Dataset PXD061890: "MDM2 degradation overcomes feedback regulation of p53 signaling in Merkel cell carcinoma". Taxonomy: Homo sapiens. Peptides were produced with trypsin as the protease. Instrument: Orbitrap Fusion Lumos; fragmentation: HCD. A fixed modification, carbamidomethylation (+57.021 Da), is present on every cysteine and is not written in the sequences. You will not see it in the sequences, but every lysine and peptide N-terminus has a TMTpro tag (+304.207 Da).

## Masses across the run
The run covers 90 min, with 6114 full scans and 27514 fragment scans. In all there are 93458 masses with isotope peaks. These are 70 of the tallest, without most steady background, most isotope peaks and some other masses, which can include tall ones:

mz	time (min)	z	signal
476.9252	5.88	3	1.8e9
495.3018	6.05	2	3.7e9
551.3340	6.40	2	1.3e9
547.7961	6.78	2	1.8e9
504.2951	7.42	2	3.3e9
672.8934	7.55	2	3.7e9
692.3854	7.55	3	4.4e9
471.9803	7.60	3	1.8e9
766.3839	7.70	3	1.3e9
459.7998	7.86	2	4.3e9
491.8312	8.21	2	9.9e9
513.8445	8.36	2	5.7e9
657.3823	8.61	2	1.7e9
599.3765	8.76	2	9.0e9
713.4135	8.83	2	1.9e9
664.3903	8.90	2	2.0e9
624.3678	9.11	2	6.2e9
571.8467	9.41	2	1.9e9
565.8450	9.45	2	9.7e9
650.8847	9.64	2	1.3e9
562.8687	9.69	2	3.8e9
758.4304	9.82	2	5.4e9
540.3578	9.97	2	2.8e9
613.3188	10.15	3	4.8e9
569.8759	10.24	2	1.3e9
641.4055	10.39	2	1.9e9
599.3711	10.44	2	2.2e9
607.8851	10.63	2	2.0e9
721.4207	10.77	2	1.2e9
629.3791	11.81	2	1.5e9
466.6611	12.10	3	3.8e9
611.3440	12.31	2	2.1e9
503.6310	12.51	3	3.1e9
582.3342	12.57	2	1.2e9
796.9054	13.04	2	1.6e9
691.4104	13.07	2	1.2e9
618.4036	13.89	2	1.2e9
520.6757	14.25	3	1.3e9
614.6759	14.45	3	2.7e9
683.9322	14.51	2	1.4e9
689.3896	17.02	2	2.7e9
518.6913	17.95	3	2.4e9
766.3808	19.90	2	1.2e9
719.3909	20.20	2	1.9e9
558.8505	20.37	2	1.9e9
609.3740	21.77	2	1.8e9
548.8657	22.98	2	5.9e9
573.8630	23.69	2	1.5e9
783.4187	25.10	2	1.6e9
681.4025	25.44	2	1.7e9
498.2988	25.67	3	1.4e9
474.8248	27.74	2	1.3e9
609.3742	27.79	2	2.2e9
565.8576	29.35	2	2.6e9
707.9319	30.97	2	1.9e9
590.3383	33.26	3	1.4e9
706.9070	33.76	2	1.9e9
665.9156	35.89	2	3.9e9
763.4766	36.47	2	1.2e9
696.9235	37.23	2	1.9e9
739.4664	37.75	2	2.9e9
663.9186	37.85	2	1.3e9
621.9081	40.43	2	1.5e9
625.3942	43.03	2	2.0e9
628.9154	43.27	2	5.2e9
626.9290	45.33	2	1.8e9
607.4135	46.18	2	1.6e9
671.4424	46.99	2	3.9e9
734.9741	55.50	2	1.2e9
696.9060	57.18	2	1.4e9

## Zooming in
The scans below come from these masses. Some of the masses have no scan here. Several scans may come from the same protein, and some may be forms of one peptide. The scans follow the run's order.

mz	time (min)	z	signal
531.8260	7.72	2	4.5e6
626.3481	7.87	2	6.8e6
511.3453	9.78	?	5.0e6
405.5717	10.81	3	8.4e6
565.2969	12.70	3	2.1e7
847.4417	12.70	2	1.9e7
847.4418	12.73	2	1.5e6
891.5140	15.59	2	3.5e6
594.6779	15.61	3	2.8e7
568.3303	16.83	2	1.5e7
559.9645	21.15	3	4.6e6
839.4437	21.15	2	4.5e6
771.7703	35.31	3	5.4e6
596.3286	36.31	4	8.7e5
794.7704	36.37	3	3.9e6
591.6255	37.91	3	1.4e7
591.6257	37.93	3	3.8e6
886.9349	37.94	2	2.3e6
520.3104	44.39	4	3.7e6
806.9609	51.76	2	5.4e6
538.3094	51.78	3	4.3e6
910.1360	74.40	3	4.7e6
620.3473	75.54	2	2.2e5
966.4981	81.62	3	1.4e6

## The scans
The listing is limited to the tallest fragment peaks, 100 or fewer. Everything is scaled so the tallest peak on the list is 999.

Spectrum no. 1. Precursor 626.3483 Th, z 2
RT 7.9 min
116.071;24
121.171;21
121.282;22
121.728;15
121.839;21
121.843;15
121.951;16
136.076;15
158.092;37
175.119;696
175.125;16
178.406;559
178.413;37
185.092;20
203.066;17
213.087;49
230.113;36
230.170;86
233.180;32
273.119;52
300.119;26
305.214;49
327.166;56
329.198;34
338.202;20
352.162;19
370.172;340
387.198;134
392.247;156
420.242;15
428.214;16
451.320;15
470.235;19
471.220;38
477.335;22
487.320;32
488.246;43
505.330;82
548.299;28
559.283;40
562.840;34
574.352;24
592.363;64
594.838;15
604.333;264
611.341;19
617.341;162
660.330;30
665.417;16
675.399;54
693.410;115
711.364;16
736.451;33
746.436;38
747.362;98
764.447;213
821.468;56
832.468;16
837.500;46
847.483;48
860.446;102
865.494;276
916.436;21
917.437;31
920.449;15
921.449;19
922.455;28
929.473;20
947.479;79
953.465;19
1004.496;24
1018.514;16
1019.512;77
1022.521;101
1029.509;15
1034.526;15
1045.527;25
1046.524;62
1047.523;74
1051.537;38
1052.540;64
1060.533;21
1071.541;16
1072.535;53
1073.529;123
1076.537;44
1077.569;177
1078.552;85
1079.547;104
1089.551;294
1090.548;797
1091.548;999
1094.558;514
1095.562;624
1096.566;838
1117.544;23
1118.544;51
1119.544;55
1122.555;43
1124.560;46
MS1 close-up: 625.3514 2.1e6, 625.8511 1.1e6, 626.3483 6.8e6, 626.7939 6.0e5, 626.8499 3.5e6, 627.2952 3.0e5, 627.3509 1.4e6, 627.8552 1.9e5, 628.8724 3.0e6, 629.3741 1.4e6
Fragment annotation: 175.119 -> y1, 387.198 -> y3, 488.246 -> y4, 559.283 -> y5, 660.330 -> y6, 747.362 -> y7, 860.446 -> y8, 392.247 -> b1, 505.330 -> b2, 592.363 -> b3, 693.410 -> b4, 764.447 -> b5, 865.494 -> b6, 1077.569 -> b8, 158.092 -> y1-NH3, 273.119 -> y2-NH3, 370.172 -> y3-NH3, 470.235 -> y4-H2O, 471.220 -> y4-NH3, 487.320 -> b2-H2O, 574.352 -> b3-H2O, 675.399 -> b4-H2O, 746.436 -> b5-H2O, 847.483 -> b6-H2O, 477.335 -> a2, 665.417 -> a4, 736.451 -> a5, 837.500 -> a6, 617.341 -> precursor-H2O^2, 305.214 -> tag ion
Putative peptide: SISTATPDR, probability 0.99
Source protein: Serine/threonine-protein kinase MARK1 (MARK1, Q9P0L2)

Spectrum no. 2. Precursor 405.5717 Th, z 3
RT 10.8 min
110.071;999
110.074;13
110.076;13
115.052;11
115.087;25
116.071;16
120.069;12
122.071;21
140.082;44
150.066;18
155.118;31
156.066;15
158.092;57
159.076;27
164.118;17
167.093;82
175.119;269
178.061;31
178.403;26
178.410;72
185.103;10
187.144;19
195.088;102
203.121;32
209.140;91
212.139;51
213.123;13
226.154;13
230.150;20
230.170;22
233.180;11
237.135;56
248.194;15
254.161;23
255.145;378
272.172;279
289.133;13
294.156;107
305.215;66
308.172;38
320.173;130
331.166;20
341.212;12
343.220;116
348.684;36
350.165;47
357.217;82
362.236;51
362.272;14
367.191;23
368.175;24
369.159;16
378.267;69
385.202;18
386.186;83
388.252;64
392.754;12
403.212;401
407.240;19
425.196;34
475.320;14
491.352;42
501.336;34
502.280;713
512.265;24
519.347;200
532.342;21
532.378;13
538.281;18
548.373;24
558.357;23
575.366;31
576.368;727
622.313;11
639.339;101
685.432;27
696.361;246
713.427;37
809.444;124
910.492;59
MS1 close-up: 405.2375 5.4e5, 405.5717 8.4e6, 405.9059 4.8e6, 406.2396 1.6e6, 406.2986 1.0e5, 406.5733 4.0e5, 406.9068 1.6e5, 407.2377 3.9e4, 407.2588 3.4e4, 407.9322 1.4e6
Fragment annotation: 175.119 -> y1, 272.172 -> y2, 403.212 -> y3, 502.280 -> y4, 639.339 -> y5, 320.173 -> y5^2, 696.361 -> y6, 348.684 -> y6^2, 809.444 -> y7, 519.347 -> b2, 576.368 -> b3, 713.427 -> b4, 357.217 -> b4^2, 158.092 -> y1-NH3, 254.161 -> y2-H2O, 255.145 -> y2-NH3, 385.202 -> y3-H2O, 386.186 -> y3-NH3, 622.313 -> y5-NH3, 501.336 -> b2-H2O, 558.357 -> b3-H2O, 378.267 -> a1, 491.352 -> a2, 548.373 -> a3, 685.432 -> a4, 167.093 -> internal GH-CO, 195.088 -> internal GH, 209.140 -> internal HV-CO, 237.135 -> internal HV, 294.156 -> internal GHV, 308.172 -> internal LGH, 368.175 -> internal HVM, 407.240 -> internal LGHV, 425.196 -> internal GHVM, 110.071 -> imm H, 305.215 -> tag ion
Putative peptide: TLGHVMPR, probability 0.99
Source protein: 5'-3' exoribonuclease 2 (XRN2, Q9H0D6)

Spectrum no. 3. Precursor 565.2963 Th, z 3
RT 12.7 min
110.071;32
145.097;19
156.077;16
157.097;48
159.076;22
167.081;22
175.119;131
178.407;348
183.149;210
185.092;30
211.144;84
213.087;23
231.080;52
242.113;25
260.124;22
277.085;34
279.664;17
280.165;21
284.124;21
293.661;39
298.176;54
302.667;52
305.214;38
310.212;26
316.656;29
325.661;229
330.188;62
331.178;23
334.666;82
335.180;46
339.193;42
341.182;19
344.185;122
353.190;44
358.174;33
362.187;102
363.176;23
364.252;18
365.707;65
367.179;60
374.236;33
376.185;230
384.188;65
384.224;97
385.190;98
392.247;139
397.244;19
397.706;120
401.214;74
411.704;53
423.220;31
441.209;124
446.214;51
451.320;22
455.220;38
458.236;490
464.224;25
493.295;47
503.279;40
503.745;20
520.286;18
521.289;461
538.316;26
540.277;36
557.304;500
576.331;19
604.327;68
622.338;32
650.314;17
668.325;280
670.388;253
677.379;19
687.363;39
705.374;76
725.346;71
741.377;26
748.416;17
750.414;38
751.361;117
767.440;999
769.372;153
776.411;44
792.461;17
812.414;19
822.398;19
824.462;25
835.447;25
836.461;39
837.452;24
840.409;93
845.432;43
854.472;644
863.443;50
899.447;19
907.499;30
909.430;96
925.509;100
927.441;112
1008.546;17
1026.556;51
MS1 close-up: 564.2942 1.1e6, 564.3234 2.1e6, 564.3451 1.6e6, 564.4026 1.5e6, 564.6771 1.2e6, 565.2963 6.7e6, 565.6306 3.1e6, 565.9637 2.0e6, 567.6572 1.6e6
Fragment annotation: 175.119 -> y1, 401.214 -> y3, 458.236 -> y4, 557.304 -> y5, 670.388 -> y6, 767.440 -> y7, 384.224 -> y7^2, 854.472 -> y8, 925.509 -> y9, 1026.556 -> y10, 392.247 -> b1, 521.289 -> b2, 668.325 -> b3, 769.372 -> b4, 840.409 -> b5, 927.441 -> b6, 384.188 -> y3-NH3, 441.209 -> y4-NH3, 540.277 -> y5-NH3, 750.414 -> y7-NH3, 836.461 -> y8-H2O, 837.452 -> y8-NH3, 907.499 -> y9-H2O, 1008.546 -> y10-H2O, 503.279 -> b2-H2O, 604.327 -> b3-CH4SO, 650.314 -> b3-H2O, 705.374 -> b4-CH4SO, 751.361 -> b4-H2O, 776.411 -> b5-CH4SO, 822.398 -> b5-H2O, 863.443 -> b6-CH4SO, 909.430 -> b6-H2O, 364.252 -> a1, 493.295 -> a2, 741.377 -> a4, 812.414 -> a5, 899.447 -> a6, 157.097 -> internal VG, 159.076 -> internal AS, 167.081 -> internal SP-H2O, 183.149 -> internal PL-CO, 185.092 -> internal SP, 211.144 -> internal PL, 242.113 -> internal TAS-H2O, 260.124 -> internal TAS, 277.085 -> internal EM(+15.99), 280.165 -> internal SPL-H2O, 284.124 -> internal GPE, 298.176 -> internal SPL, 310.212 -> internal PLV, 397.244 -> internal SPLV, 305.214 -> tag ion
Putative peptide: SEM(+15.99)TASPLVGPER, probability 0.99
Source protein: Serine/threonine-protein kinase MARK1 (MARK1, Q9P0L2)

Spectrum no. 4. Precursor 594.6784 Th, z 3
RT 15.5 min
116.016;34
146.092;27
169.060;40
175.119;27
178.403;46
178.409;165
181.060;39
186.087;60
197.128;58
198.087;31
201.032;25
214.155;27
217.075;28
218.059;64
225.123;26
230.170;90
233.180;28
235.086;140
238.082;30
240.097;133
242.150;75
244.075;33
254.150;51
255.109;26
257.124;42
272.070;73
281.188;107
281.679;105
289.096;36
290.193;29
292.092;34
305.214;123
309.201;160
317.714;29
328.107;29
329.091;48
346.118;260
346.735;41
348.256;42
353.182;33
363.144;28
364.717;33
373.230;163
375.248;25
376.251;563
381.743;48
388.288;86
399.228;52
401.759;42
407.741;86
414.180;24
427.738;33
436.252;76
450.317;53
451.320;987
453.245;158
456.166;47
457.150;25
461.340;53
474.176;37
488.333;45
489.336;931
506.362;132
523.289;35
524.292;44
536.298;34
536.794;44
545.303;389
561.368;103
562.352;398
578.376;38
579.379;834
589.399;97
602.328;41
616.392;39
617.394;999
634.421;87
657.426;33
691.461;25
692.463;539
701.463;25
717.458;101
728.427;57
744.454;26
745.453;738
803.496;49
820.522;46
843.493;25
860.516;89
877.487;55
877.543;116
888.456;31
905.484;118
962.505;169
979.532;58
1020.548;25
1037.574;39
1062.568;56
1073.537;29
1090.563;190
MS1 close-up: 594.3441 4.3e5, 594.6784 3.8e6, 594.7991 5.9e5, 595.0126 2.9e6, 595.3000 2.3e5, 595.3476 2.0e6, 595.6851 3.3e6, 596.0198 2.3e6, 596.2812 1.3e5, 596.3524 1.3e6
Fragment annotation: 451.320 -> y1, 579.379 -> y2, 290.193 -> y2^2, 692.463 -> y3, 346.735 -> y3^2, 820.522 -> y4, 877.543 -> y5, 1037.574 -> y6, 376.251 -> b1, 489.336 -> b2, 617.394 -> b3, 745.453 -> b4, 905.484 -> b5, 962.505 -> b6, 1090.563 -> b7, 561.368 -> y2-H2O, 562.352 -> y2-NH3, 281.679 -> y2-NH3^2, 803.496 -> y4-NH3, 860.516 -> y5-NH3, 1020.548 -> y6-NH3, 728.427 -> b4-NH3, 888.456 -> b5-NH3, 1073.537 -> b7-NH3, 348.256 -> a1, 461.340 -> a2, 589.399 -> a3, 717.458 -> a4, 877.487 -> a5, 1062.568 -> a7, 186.087 -> internal GQ, 214.155 -> internal LQ-CO, 218.059 -> internal CG, 242.150 -> internal LQ, 257.124 -> internal QQ, 289.096 -> internal QC, 346.118 -> internal QCG, 474.176 -> internal QQCG, 305.214 -> tag ion
Putative peptide: ALQQCGQLQK, probability 0.99
Source protein: Kinase suppressor of Ras 1 (KSR1, Q8IVT5)

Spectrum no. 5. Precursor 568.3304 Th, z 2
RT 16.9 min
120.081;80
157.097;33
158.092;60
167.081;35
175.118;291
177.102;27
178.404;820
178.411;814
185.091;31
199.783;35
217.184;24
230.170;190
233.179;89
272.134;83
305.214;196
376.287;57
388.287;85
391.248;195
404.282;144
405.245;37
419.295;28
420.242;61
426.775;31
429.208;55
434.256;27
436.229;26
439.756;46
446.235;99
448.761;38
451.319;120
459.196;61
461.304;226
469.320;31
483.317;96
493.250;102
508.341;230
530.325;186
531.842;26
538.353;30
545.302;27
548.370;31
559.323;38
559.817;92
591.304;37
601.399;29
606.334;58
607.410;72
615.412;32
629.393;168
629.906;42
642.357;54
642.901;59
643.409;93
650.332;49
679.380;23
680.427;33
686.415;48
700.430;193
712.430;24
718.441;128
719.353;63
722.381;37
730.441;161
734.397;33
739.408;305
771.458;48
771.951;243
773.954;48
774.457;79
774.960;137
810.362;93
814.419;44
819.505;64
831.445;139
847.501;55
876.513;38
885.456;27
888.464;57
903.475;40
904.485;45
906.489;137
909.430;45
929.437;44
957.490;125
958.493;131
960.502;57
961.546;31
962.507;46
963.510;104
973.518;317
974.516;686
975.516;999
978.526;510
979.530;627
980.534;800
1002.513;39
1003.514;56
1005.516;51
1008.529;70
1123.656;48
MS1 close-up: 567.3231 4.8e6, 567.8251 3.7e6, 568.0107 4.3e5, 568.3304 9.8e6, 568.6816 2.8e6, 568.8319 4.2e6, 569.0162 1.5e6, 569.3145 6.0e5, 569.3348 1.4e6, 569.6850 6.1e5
Fragment annotation: 175.118 -> y1, 436.229 -> y3, 493.250 -> y4, 606.334 -> y5, 734.397 -> y6, 530.325 -> b2, 643.409 -> b3, 700.430 -> b4, 847.501 -> b5, 961.546 -> b6, 158.092 -> y1-NH3, 272.134 -> y2-NH3, 615.412 -> a3, 819.505 -> a5, 559.323 -> precursor-H2O^2, 559.817 -> precursor-NH3^2, 120.081 -> imm F, 305.214 -> tag ion
Putative peptide: PQLGFNR, probability 0.90
Source protein: 5'-3' exoribonuclease 2 (XRN2, Q9H0D6)

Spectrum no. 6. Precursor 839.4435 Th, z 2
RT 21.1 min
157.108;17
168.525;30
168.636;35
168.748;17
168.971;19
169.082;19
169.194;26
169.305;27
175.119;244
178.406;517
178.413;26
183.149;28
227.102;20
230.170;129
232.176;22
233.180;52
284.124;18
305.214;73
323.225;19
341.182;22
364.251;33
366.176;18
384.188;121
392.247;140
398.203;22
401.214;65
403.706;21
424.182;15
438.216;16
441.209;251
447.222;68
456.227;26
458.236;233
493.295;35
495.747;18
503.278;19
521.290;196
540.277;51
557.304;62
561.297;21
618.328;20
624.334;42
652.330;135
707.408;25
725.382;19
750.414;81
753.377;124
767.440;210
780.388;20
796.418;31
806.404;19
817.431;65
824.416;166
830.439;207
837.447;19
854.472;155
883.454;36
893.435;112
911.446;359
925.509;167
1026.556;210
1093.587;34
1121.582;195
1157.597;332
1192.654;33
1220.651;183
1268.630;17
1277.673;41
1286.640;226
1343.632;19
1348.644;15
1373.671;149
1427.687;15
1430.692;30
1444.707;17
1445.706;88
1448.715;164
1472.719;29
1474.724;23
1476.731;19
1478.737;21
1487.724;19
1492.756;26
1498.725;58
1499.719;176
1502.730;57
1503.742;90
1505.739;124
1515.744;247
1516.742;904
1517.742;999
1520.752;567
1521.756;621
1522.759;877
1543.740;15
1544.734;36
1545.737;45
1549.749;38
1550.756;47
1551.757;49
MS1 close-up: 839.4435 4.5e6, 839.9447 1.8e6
Relative to scan 3, this peptide measures about 15.99 Da lighter. The peaks in common include that scan's y1, y3, y4, y5, y7, y8, y9 and y10. Moved by the same mass: that scan's b3 to 652.330, b4 to 753.377, b5 to 824.416, b6 to 911.446.
Fragment annotation: 175.119 -> y1, 401.214 -> y3, 458.236 -> y4, 557.304 -> y5, 767.440 -> y7, 854.472 -> y8, 925.509 -> y9, 1026.556 -> y10, 1157.597 -> y11, 1286.640 -> y12, 392.247 -> b1, 521.290 -> b2, 652.330 -> b3, 753.377 -> b4, 824.416 -> b5, 911.446 -> b6, 1121.582 -> b8, 1220.651 -> b9, 1277.673 -> b10, 157.108 -> y1-H2O, 384.188 -> y3-NH3, 441.209 -> y4-NH3, 540.277 -> y5-NH3, 750.414 -> y7-NH3, 837.447 -> y8-NH3, 1268.630 -> y12-H2O, 503.278 -> b2-H2O, 806.404 -> b5-H2O, 893.435 -> b6-H2O, 364.251 -> a1, 493.295 -> a2, 624.334 -> a3, 725.382 -> a4, 796.418 -> a5, 883.454 -> a6, 1093.587 -> a8, 1192.654 -> a9, 830.439 -> precursor-H2O^2, 284.124 -> internal GPE, 305.214 -> tag ion
Putative peptide: SEMTASPLVGPER, probability 0.99
Source protein: Serine/threonine-protein kinase MARK1 (MARK1, Q9P0L2)

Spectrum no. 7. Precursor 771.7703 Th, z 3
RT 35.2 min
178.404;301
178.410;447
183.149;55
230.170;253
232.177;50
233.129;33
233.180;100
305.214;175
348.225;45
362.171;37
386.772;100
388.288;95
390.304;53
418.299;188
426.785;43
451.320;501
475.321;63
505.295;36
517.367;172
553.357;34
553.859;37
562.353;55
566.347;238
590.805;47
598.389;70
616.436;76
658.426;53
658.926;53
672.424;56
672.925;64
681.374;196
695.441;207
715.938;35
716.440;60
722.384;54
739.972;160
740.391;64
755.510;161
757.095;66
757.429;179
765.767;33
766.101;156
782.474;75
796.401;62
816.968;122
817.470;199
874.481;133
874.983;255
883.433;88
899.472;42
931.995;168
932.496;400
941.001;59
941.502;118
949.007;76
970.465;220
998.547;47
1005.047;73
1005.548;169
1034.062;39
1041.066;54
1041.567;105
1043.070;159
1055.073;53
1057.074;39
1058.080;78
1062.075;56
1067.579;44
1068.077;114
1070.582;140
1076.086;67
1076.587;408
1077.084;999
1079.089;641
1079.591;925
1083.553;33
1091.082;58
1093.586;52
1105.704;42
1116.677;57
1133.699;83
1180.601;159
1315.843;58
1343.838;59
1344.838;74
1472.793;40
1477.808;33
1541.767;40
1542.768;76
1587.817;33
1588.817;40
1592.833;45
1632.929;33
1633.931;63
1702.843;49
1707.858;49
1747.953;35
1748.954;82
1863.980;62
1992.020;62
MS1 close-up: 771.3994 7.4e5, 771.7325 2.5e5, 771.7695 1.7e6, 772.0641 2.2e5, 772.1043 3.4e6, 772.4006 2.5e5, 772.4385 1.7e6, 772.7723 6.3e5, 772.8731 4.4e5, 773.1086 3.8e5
Fragment annotation: 451.320 -> y1, 566.347 -> y2, 681.374 -> y3, 796.401 -> y4, 883.433 -> y5, 970.465 -> y6, 1083.553 -> y7, 1180.601 -> y8, 590.805 -> y8^2, 1541.767 -> y11, 418.299 -> b1, 517.367 -> b2, 616.436 -> b3, 386.772 -> b4^2, 1133.699 -> b7, 1343.838 -> b9, 672.424 -> b9^2, 715.938 -> b10^2, 1632.929 -> b12, 816.968 -> b12^2, 1747.953 -> b13, 874.481 -> b13^2, 931.995 -> b14^2, 755.510 -> b4-NH3, 426.785 -> b5-NH3^2, 1116.677 -> b7-NH3, 390.304 -> a1, 1105.704 -> a7, 1315.843 -> a9, 765.767 -> precursor-H2O^3, 766.101 -> precursor-NH3^3, 362.171 -> internal PYT, 305.214 -> tag ion, 672.925 -> b9^2+i, 716.440 -> b10^2+i, 817.470 -> b12^2+i, 874.983 -> b13^2+i, 1344.838 -> b9+i, 1633.931 -> b12+i
Putative peptide: LVVRPYTPISSDDDK, probability 0.99
Source protein: NADH-cytochrome b5 reductase 3 (CYB5R3, P00387)

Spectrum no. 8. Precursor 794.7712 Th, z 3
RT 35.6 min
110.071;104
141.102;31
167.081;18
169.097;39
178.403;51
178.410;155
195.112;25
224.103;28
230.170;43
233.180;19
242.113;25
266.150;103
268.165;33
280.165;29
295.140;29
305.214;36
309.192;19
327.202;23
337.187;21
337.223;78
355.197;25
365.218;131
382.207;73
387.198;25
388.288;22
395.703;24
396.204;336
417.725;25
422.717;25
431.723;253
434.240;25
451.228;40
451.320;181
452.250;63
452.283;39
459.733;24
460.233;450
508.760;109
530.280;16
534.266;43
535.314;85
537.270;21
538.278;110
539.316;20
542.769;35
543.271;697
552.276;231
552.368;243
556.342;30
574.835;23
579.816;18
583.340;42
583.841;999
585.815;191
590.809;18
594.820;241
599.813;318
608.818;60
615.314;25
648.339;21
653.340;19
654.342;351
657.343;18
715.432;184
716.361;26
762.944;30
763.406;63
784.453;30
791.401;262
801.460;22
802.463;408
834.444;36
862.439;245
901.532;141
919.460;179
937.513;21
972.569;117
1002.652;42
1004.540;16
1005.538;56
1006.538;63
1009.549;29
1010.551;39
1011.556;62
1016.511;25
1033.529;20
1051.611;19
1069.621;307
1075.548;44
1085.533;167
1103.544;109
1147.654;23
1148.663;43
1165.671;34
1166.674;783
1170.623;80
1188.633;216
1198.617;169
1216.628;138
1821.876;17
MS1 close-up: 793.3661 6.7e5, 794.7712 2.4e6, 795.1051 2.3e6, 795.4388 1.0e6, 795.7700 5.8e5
Fragment annotation: 451.320 -> y1, 552.368 -> y2, 715.432 -> y3, 802.463 -> y4, 901.532 -> y5, 972.569 -> y6, 1069.621 -> y7, 535.314 -> y7^2, 1166.674 -> y8, 583.841 -> y8^2, 452.283 -> b1, 539.316 -> b2, 654.342 -> b3, 791.401 -> b4, 396.204 -> b4^2, 862.439 -> b5, 431.723 -> b5^2, 919.460 -> b6, 460.233 -> b6^2, 1016.511 -> b7, 508.760 -> b7^2, 1103.544 -> b8, 552.276 -> b8^2, 1216.628 -> b9, 608.818 -> b9^2, 657.343 -> b10^2, 834.444 -> b14^2, 784.453 -> y4-H2O, 1051.611 -> y7-H2O, 1148.663 -> y8-H2O, 574.835 -> y8-H2O^2, 387.198 -> b4-H2O^2, 422.717 -> b5-H2O^2, 451.228 -> b6-H2O^2, 1085.533 -> b8-H2O, 543.271 -> b8-H2O^2, 1198.617 -> b9-H2O, 599.813 -> b9-H2O^2, 648.339 -> b10-H2O^2, 763.406 -> a4, 1075.548 -> a8, 1188.633 -> a9, 141.102 -> internal PA-CO, 169.097 -> internal PA, 195.112 -> internal PP, 224.103 -> internal GPS-H2O, 242.113 -> internal GPS, 266.150 -> internal PPA, 268.165 -> internal PAV, 355.197 -> internal GPSI, 365.218 -> internal PPAV, 452.250 -> internal PPAVS, 615.314 -> internal PPAVSY, 110.071 -> imm H, 305.214 -> tag ion
Putative peptide: FSDHAGPSIPPAVSYTK, probability 0.99
Source protein: Serine/threonine-protein kinase MARK1 (MARK1, Q9P0L2)

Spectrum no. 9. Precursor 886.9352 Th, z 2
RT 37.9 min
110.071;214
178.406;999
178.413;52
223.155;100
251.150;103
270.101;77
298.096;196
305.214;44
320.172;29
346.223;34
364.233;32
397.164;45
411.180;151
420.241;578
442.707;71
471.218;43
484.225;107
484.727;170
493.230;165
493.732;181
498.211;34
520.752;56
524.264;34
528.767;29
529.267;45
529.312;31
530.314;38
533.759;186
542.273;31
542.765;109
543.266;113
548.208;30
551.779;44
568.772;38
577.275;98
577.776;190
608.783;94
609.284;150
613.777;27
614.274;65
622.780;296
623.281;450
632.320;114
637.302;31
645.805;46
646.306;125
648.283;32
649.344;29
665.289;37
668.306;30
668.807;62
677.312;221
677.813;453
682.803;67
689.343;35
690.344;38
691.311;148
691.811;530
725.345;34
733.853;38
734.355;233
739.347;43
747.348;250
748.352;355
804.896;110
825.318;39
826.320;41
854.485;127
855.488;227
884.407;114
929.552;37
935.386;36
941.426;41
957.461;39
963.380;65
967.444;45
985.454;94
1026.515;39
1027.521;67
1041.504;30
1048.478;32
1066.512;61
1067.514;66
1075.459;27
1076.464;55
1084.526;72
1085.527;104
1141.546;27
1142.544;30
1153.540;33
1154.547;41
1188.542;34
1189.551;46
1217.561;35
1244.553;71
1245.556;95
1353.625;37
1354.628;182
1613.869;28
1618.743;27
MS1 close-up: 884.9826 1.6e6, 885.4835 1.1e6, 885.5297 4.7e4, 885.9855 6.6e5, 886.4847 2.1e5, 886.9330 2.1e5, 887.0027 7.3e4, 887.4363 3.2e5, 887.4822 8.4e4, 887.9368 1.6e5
Fragment annotation: 529.312 -> y4, 689.343 -> y5, 1026.515 -> y8, 1141.546 -> y9, 1353.625 -> y11, 677.312 -> y11^2, 420.241 -> b1, 632.320 -> b3, 747.348 -> b4, 884.407 -> b5, 985.454 -> b6, 493.230 -> b6^2, 1084.526 -> b7, 542.765 -> b7^2, 1244.553 -> b8, 622.780 -> b8^2, 691.311 -> b9^2, 668.306 -> y11-H2O^2, 967.444 -> b6-H2O, 484.225 -> b6-H2O^2, 1066.512 -> b7-H2O, 533.759 -> b7-H2O^2, 613.777 -> b8-H2O^2, 957.461 -> a6, 364.233 -> internal HLL, 397.164 -> internal VCH, 411.180 -> internal CHL, 498.211 -> internal HTVC, 524.264 -> internal CHLL, 665.289 -> internal PDDHTV, 110.071 -> imm H, 305.214 -> tag ion, 493.732 -> b6^2+i, 543.266 -> b7^2+i, 623.281 -> b8^2+i, 1067.514 -> b7-H2O+i, 1142.544 -> y9+i, 1245.556 -> b8+i
Putative peptide: DPDDHTVCHLLF, probability 0.99
Source protein: NADH-cytochrome b5 reductase 3 (CYB5R3, P00387)

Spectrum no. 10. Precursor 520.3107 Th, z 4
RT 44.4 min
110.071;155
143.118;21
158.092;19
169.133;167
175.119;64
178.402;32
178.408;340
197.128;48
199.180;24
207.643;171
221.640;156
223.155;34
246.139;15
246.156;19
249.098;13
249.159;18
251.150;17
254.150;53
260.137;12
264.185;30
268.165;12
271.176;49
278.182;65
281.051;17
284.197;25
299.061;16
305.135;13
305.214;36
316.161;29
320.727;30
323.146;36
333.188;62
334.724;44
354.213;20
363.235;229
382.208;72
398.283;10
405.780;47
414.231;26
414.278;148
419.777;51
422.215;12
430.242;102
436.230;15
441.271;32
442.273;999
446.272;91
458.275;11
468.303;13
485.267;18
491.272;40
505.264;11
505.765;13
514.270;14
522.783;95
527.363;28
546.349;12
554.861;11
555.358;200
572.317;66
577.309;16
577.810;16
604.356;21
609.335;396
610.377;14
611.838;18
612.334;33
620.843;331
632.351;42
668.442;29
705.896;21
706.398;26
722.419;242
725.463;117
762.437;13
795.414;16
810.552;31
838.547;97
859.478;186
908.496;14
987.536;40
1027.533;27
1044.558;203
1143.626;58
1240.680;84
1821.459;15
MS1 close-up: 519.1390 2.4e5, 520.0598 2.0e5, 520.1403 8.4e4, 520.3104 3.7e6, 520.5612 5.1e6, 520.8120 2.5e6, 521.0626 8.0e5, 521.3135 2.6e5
Fragment annotation: 175.119 -> y1, 246.156 -> y2, 333.188 -> y3, 446.272 -> y4, 609.335 -> y5, 722.419 -> y6, 859.478 -> y7, 430.242 -> y7^2, 987.536 -> y8, 1044.558 -> y9, 522.783 -> y9^2, 1143.626 -> y10, 572.317 -> y10^2, 1240.680 -> y11, 620.843 -> y11^2, 414.231 -> y11^3, 705.896 -> y13^2, 762.437 -> y14^2, 442.273 -> b1, 221.640 -> b1^2, 555.358 -> b2, 278.182 -> b2^2, 668.442 -> b3, 334.724 -> b3^2, 725.463 -> b4, 363.235 -> b4^2, 838.547 -> b5, 419.777 -> b5^2, 468.303 -> b6^2, 546.349 -> b8^2, 610.377 -> b9^2, 158.092 -> y1-NH3, 316.161 -> y3-NH3, 485.267 -> y8-H2O^2, 1027.533 -> y9-NH3, 514.270 -> y9-NH3^2, 611.838 -> y11-H2O^2, 612.334 -> y11-NH3^2, 414.278 -> a1, 527.363 -> a2, 810.552 -> a5, 169.133 -> internal PV-CO, 197.128 -> internal PV, 223.155 -> internal HI-CO, 251.150 -> internal HI, 254.150 -> internal PVG, 268.165 -> internal GLP, 284.197 -> internal ILG, 323.146 -> internal GQH, 382.208 -> internal PVGQ, 422.215 -> internal VGQH, 436.230 -> internal GQHI, 632.351 -> internal PVGQHI, 110.071 -> imm H, 305.214 -> tag ion, 706.398 -> y13^2+i
Putative peptide: HILGLPVGQHIYLSAR, probability 0.99
Source protein: NADH-cytochrome b5 reductase 3 (CYB5R3, P00387)

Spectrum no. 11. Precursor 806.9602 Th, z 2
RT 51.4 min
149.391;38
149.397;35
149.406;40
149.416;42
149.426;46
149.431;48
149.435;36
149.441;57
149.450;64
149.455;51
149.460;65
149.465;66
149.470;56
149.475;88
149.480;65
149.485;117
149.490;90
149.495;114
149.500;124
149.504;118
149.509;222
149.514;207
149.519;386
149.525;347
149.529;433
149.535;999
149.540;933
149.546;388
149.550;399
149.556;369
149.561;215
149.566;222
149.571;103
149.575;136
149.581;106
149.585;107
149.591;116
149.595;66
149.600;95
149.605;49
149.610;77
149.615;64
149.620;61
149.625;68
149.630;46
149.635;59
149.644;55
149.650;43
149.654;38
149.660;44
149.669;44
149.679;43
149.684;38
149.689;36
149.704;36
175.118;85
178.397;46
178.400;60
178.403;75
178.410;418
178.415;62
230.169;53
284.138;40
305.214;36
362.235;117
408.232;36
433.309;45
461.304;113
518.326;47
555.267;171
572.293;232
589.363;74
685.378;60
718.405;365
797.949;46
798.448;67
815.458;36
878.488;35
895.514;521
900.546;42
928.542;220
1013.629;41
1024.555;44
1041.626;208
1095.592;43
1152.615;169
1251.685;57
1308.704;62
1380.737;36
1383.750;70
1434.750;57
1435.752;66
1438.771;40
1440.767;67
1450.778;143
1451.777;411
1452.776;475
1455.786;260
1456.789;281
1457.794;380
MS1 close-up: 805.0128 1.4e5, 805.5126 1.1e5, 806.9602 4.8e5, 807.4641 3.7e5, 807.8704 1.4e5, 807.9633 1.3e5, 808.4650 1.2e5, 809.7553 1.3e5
Fragment annotation: 175.118 -> y1, 572.293 -> y4, 685.378 -> y5, 895.514 -> y7, 1024.555 -> y8, 1095.592 -> y9, 1152.615 -> y10, 1251.685 -> y11, 362.235 -> b1, 461.304 -> b2, 518.326 -> b3, 589.363 -> b4, 718.405 -> b5, 815.458 -> b6, 928.542 -> b7, 1041.626 -> b8, 555.267 -> y4-NH3, 878.488 -> y7-NH3, 433.309 -> a2, 900.546 -> a7, 1013.629 -> a8, 797.949 -> precursor-H2O^2, 305.214 -> tag ion, 798.448 -> precursor-H2O^2+i
Putative peptide: GVGAEPLLPWNR, probability 0.99
Source protein: 5'-3' exoribonuclease 2 (XRN2, Q9H0D6)

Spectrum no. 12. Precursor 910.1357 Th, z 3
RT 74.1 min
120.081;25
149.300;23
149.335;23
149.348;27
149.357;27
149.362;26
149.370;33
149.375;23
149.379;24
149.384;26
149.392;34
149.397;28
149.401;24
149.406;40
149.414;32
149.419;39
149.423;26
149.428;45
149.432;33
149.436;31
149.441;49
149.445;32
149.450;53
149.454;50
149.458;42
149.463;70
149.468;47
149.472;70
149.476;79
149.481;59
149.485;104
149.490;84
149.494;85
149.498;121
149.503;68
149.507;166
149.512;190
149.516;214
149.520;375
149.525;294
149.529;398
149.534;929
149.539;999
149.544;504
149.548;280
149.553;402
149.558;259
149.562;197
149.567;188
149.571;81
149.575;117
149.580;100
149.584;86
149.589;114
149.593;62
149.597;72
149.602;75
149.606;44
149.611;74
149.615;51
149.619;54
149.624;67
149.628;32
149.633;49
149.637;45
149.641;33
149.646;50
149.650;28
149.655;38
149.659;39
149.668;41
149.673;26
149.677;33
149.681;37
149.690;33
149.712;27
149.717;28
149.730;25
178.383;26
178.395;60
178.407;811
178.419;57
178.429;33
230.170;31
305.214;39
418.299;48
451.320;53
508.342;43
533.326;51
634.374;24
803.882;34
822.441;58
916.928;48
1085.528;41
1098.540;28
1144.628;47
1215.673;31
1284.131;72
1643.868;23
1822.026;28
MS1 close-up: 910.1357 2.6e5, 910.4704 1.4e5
Fragment annotation: 451.320 -> y1, 508.342 -> y2, 1144.628 -> y7, 1215.673 -> y8, 1643.868 -> y12, 822.441 -> y12^2, 1098.540 -> y17^2, 418.299 -> b1, 533.326 -> b2, 634.374 -> b3, 1085.528 -> b7, 120.081 -> imm F, 305.214 -> tag ion
Putative peptide: LDTFCGSPPYAAPELFQGK with a sodium ion in place of a proton (+21.982 Da); the site is not settled, probability 0.40; anything else, probability 0.60
Source protein: Serine/threonine-protein kinase MARK1 (MARK1, Q9P0L2) (or a close relative), if the peptide is right

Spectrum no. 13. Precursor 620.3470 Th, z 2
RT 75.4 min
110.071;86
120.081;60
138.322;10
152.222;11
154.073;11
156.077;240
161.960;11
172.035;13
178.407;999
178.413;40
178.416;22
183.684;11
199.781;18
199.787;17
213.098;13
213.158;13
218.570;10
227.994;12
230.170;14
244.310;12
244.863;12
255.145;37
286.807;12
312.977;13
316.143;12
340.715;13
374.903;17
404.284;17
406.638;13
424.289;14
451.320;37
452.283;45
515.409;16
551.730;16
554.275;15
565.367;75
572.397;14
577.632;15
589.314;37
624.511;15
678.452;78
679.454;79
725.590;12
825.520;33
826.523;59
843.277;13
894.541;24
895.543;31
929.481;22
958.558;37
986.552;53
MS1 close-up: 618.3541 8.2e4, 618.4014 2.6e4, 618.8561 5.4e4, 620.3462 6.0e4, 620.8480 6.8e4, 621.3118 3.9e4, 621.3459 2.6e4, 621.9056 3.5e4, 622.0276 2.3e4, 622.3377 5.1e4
Fragment annotation: 156.077 -> y1, 255.145 -> y2, 452.283 -> b1, 565.367 -> b2, 678.452 -> b3, 825.520 -> b4, 424.289 -> a1, 110.071 -> imm H, 120.081 -> imm F
Putative peptide: FLLFCVH, probability 0.99
Source protein: Serine/threonine-protein kinase MARK1 (MARK1, Q9P0L2) (or a close relative)

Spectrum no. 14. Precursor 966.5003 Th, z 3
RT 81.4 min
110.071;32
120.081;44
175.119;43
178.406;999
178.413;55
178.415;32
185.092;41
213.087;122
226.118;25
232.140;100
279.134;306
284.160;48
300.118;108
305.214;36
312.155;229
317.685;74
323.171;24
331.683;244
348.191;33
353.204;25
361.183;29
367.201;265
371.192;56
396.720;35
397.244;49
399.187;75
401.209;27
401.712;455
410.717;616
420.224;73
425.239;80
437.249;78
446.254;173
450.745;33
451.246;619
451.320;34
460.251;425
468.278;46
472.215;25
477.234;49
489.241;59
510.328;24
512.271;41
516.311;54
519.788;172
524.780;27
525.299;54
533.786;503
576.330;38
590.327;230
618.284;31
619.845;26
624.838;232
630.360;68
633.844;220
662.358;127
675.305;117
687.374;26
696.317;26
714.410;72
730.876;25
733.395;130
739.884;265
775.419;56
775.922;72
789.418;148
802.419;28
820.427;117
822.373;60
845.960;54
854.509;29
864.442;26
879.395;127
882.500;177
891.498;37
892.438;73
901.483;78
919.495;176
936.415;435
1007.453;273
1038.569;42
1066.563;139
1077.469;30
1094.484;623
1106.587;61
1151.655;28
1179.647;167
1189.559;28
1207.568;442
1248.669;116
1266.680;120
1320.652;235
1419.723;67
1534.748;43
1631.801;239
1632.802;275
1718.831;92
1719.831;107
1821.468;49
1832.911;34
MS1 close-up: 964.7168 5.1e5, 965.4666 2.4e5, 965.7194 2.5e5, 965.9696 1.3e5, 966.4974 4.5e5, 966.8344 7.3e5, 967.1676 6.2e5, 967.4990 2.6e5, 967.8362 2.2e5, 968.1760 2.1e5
Fragment annotation: 175.119 -> y1, 232.140 -> y2, 361.183 -> y3, 489.241 -> y4, 618.284 -> y5, 675.305 -> y6, 822.373 -> y7, 879.395 -> y8, 936.415 -> y9, 1007.453 -> y10, 1094.484 -> y11, 1207.568 -> y12, 1320.652 -> y13, 1419.723 -> y14, 1534.748 -> y15, 1631.801 -> y16, 1718.831 -> y17, 468.278 -> b1, 525.299 -> b2, 662.358 -> b3, 331.683 -> b3^2, 733.395 -> b4, 367.201 -> b4^2, 820.427 -> b5, 410.717 -> b5^2, 919.495 -> b6, 460.251 -> b6^2, 1066.563 -> b7, 533.786 -> b7^2, 1179.647 -> b8, 590.327 -> b8^2, 1266.680 -> b9, 633.844 -> b9^2, 739.884 -> b11^2, 789.418 -> b12^2, 845.960 -> b13^2, 472.215 -> y4-NH3, 1077.469 -> y11-NH3, 1189.559 -> y12-H2O, 802.419 -> b5-H2O, 401.712 -> b5-H2O^2, 901.483 -> b6-H2O, 451.246 -> b6-H2O^2, 524.780 -> b7-H2O^2, 1248.669 -> b9-H2O, 624.838 -> b9-H2O^2, 730.876 -> b11-H2O^2, 891.498 -> a6, 1038.569 -> a7, 1151.655 -> a8, 185.092 -> internal SP, 213.087 -> internal PD, 300.118 -> internal SPD, 312.155 -> internal PDV, 348.191 -> internal FLS, 399.187 -> internal SPDV, 425.239 -> internal PDVI, 110.071 -> imm H, 120.081 -> imm F, 305.214 -> tag ion, 1632.802 -> y16+i, 1719.831 -> y17+i
Putative peptide: YGHASVFLSPDVILSAGGFGEQEGR, probability 0.99
Source protein: tRNA wybutosine-synthesizing protein 4 (LCMT2, O60294)

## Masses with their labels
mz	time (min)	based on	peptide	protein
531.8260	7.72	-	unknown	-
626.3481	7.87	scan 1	SISTATPDR	MARK1
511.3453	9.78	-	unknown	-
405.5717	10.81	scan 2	TLGHVMPR	XRN2
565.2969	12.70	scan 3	SEM(+15.99)TASPLVGPER	MARK1
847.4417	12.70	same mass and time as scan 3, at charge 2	SEM(+15.99)TASPLVGPER	MARK1
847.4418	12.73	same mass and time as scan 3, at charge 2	SEM(+15.99)TASPLVGPER	MARK1
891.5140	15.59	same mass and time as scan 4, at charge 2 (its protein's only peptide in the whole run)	ALQQCGQLQK	KSR1 (rests on one peptide)
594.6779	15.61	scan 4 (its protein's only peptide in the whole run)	ALQQCGQLQK	KSR1 (rests on one peptide)
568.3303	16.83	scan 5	PQLGFNR	XRN2
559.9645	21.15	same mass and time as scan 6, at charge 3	SEMTASPLVGPER	MARK1
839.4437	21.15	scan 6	SEMTASPLVGPER	MARK1
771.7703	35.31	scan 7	LVVRPYTPISSDDDK	CYB5R3
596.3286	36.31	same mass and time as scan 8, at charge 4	FSDHAGPSIPPAVSYTK	MARK1
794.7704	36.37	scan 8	FSDHAGPSIPPAVSYTK	MARK1
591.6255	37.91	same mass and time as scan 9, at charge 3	DPDDHTVCHLLF	CYB5R3
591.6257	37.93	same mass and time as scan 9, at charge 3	DPDDHTVCHLLF	CYB5R3
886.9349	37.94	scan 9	DPDDHTVCHLLF	CYB5R3
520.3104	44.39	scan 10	HILGLPVGQHIYLSAR	CYB5R3
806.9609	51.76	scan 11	GVGAEPLLPWNR	XRN2
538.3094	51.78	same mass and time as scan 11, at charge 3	GVGAEPLLPWNR	XRN2
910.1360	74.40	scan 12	LDTFCGSPPYAAPELFQGK plus a sodium ion in place of a proton (+21.982 Da), site not determined (only a guess)	MARK1 (or a close relative), if the peptide is right
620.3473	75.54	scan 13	FLLFCVH	MARK1 (or a close relative)
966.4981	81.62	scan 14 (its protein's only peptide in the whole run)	YGHASVFLSPDVILSAGGFGEQEGR	LCMT2 (rests on one peptide)

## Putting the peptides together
- Scans 1, 3, 6, 8 and 13: 4 peptides of Serine/threonine-protein kinase MARK1 (MARK1, Q9P0L2). These scans cover residues 422-438, 470-482, 593-601 and 738-744 of its 795 residues. 1 of the peptides could also come from a close relative. Scan 12 may belong here too.
- Scans 2, 5 and 11: 3 peptides of 5'-3' exoribonuclease 2 (XRN2, Q9H0D6). These scans cover residues 797-803, 817-824 and 884-895 of its 950 residues.
- Scans 7, 9 and 10: 3 peptides of NADH-cytochrome b5 reductase 3 (CYB5R3, P00387). These scans cover residues 69-84, 89-103 and 197-208 of its 301 residues.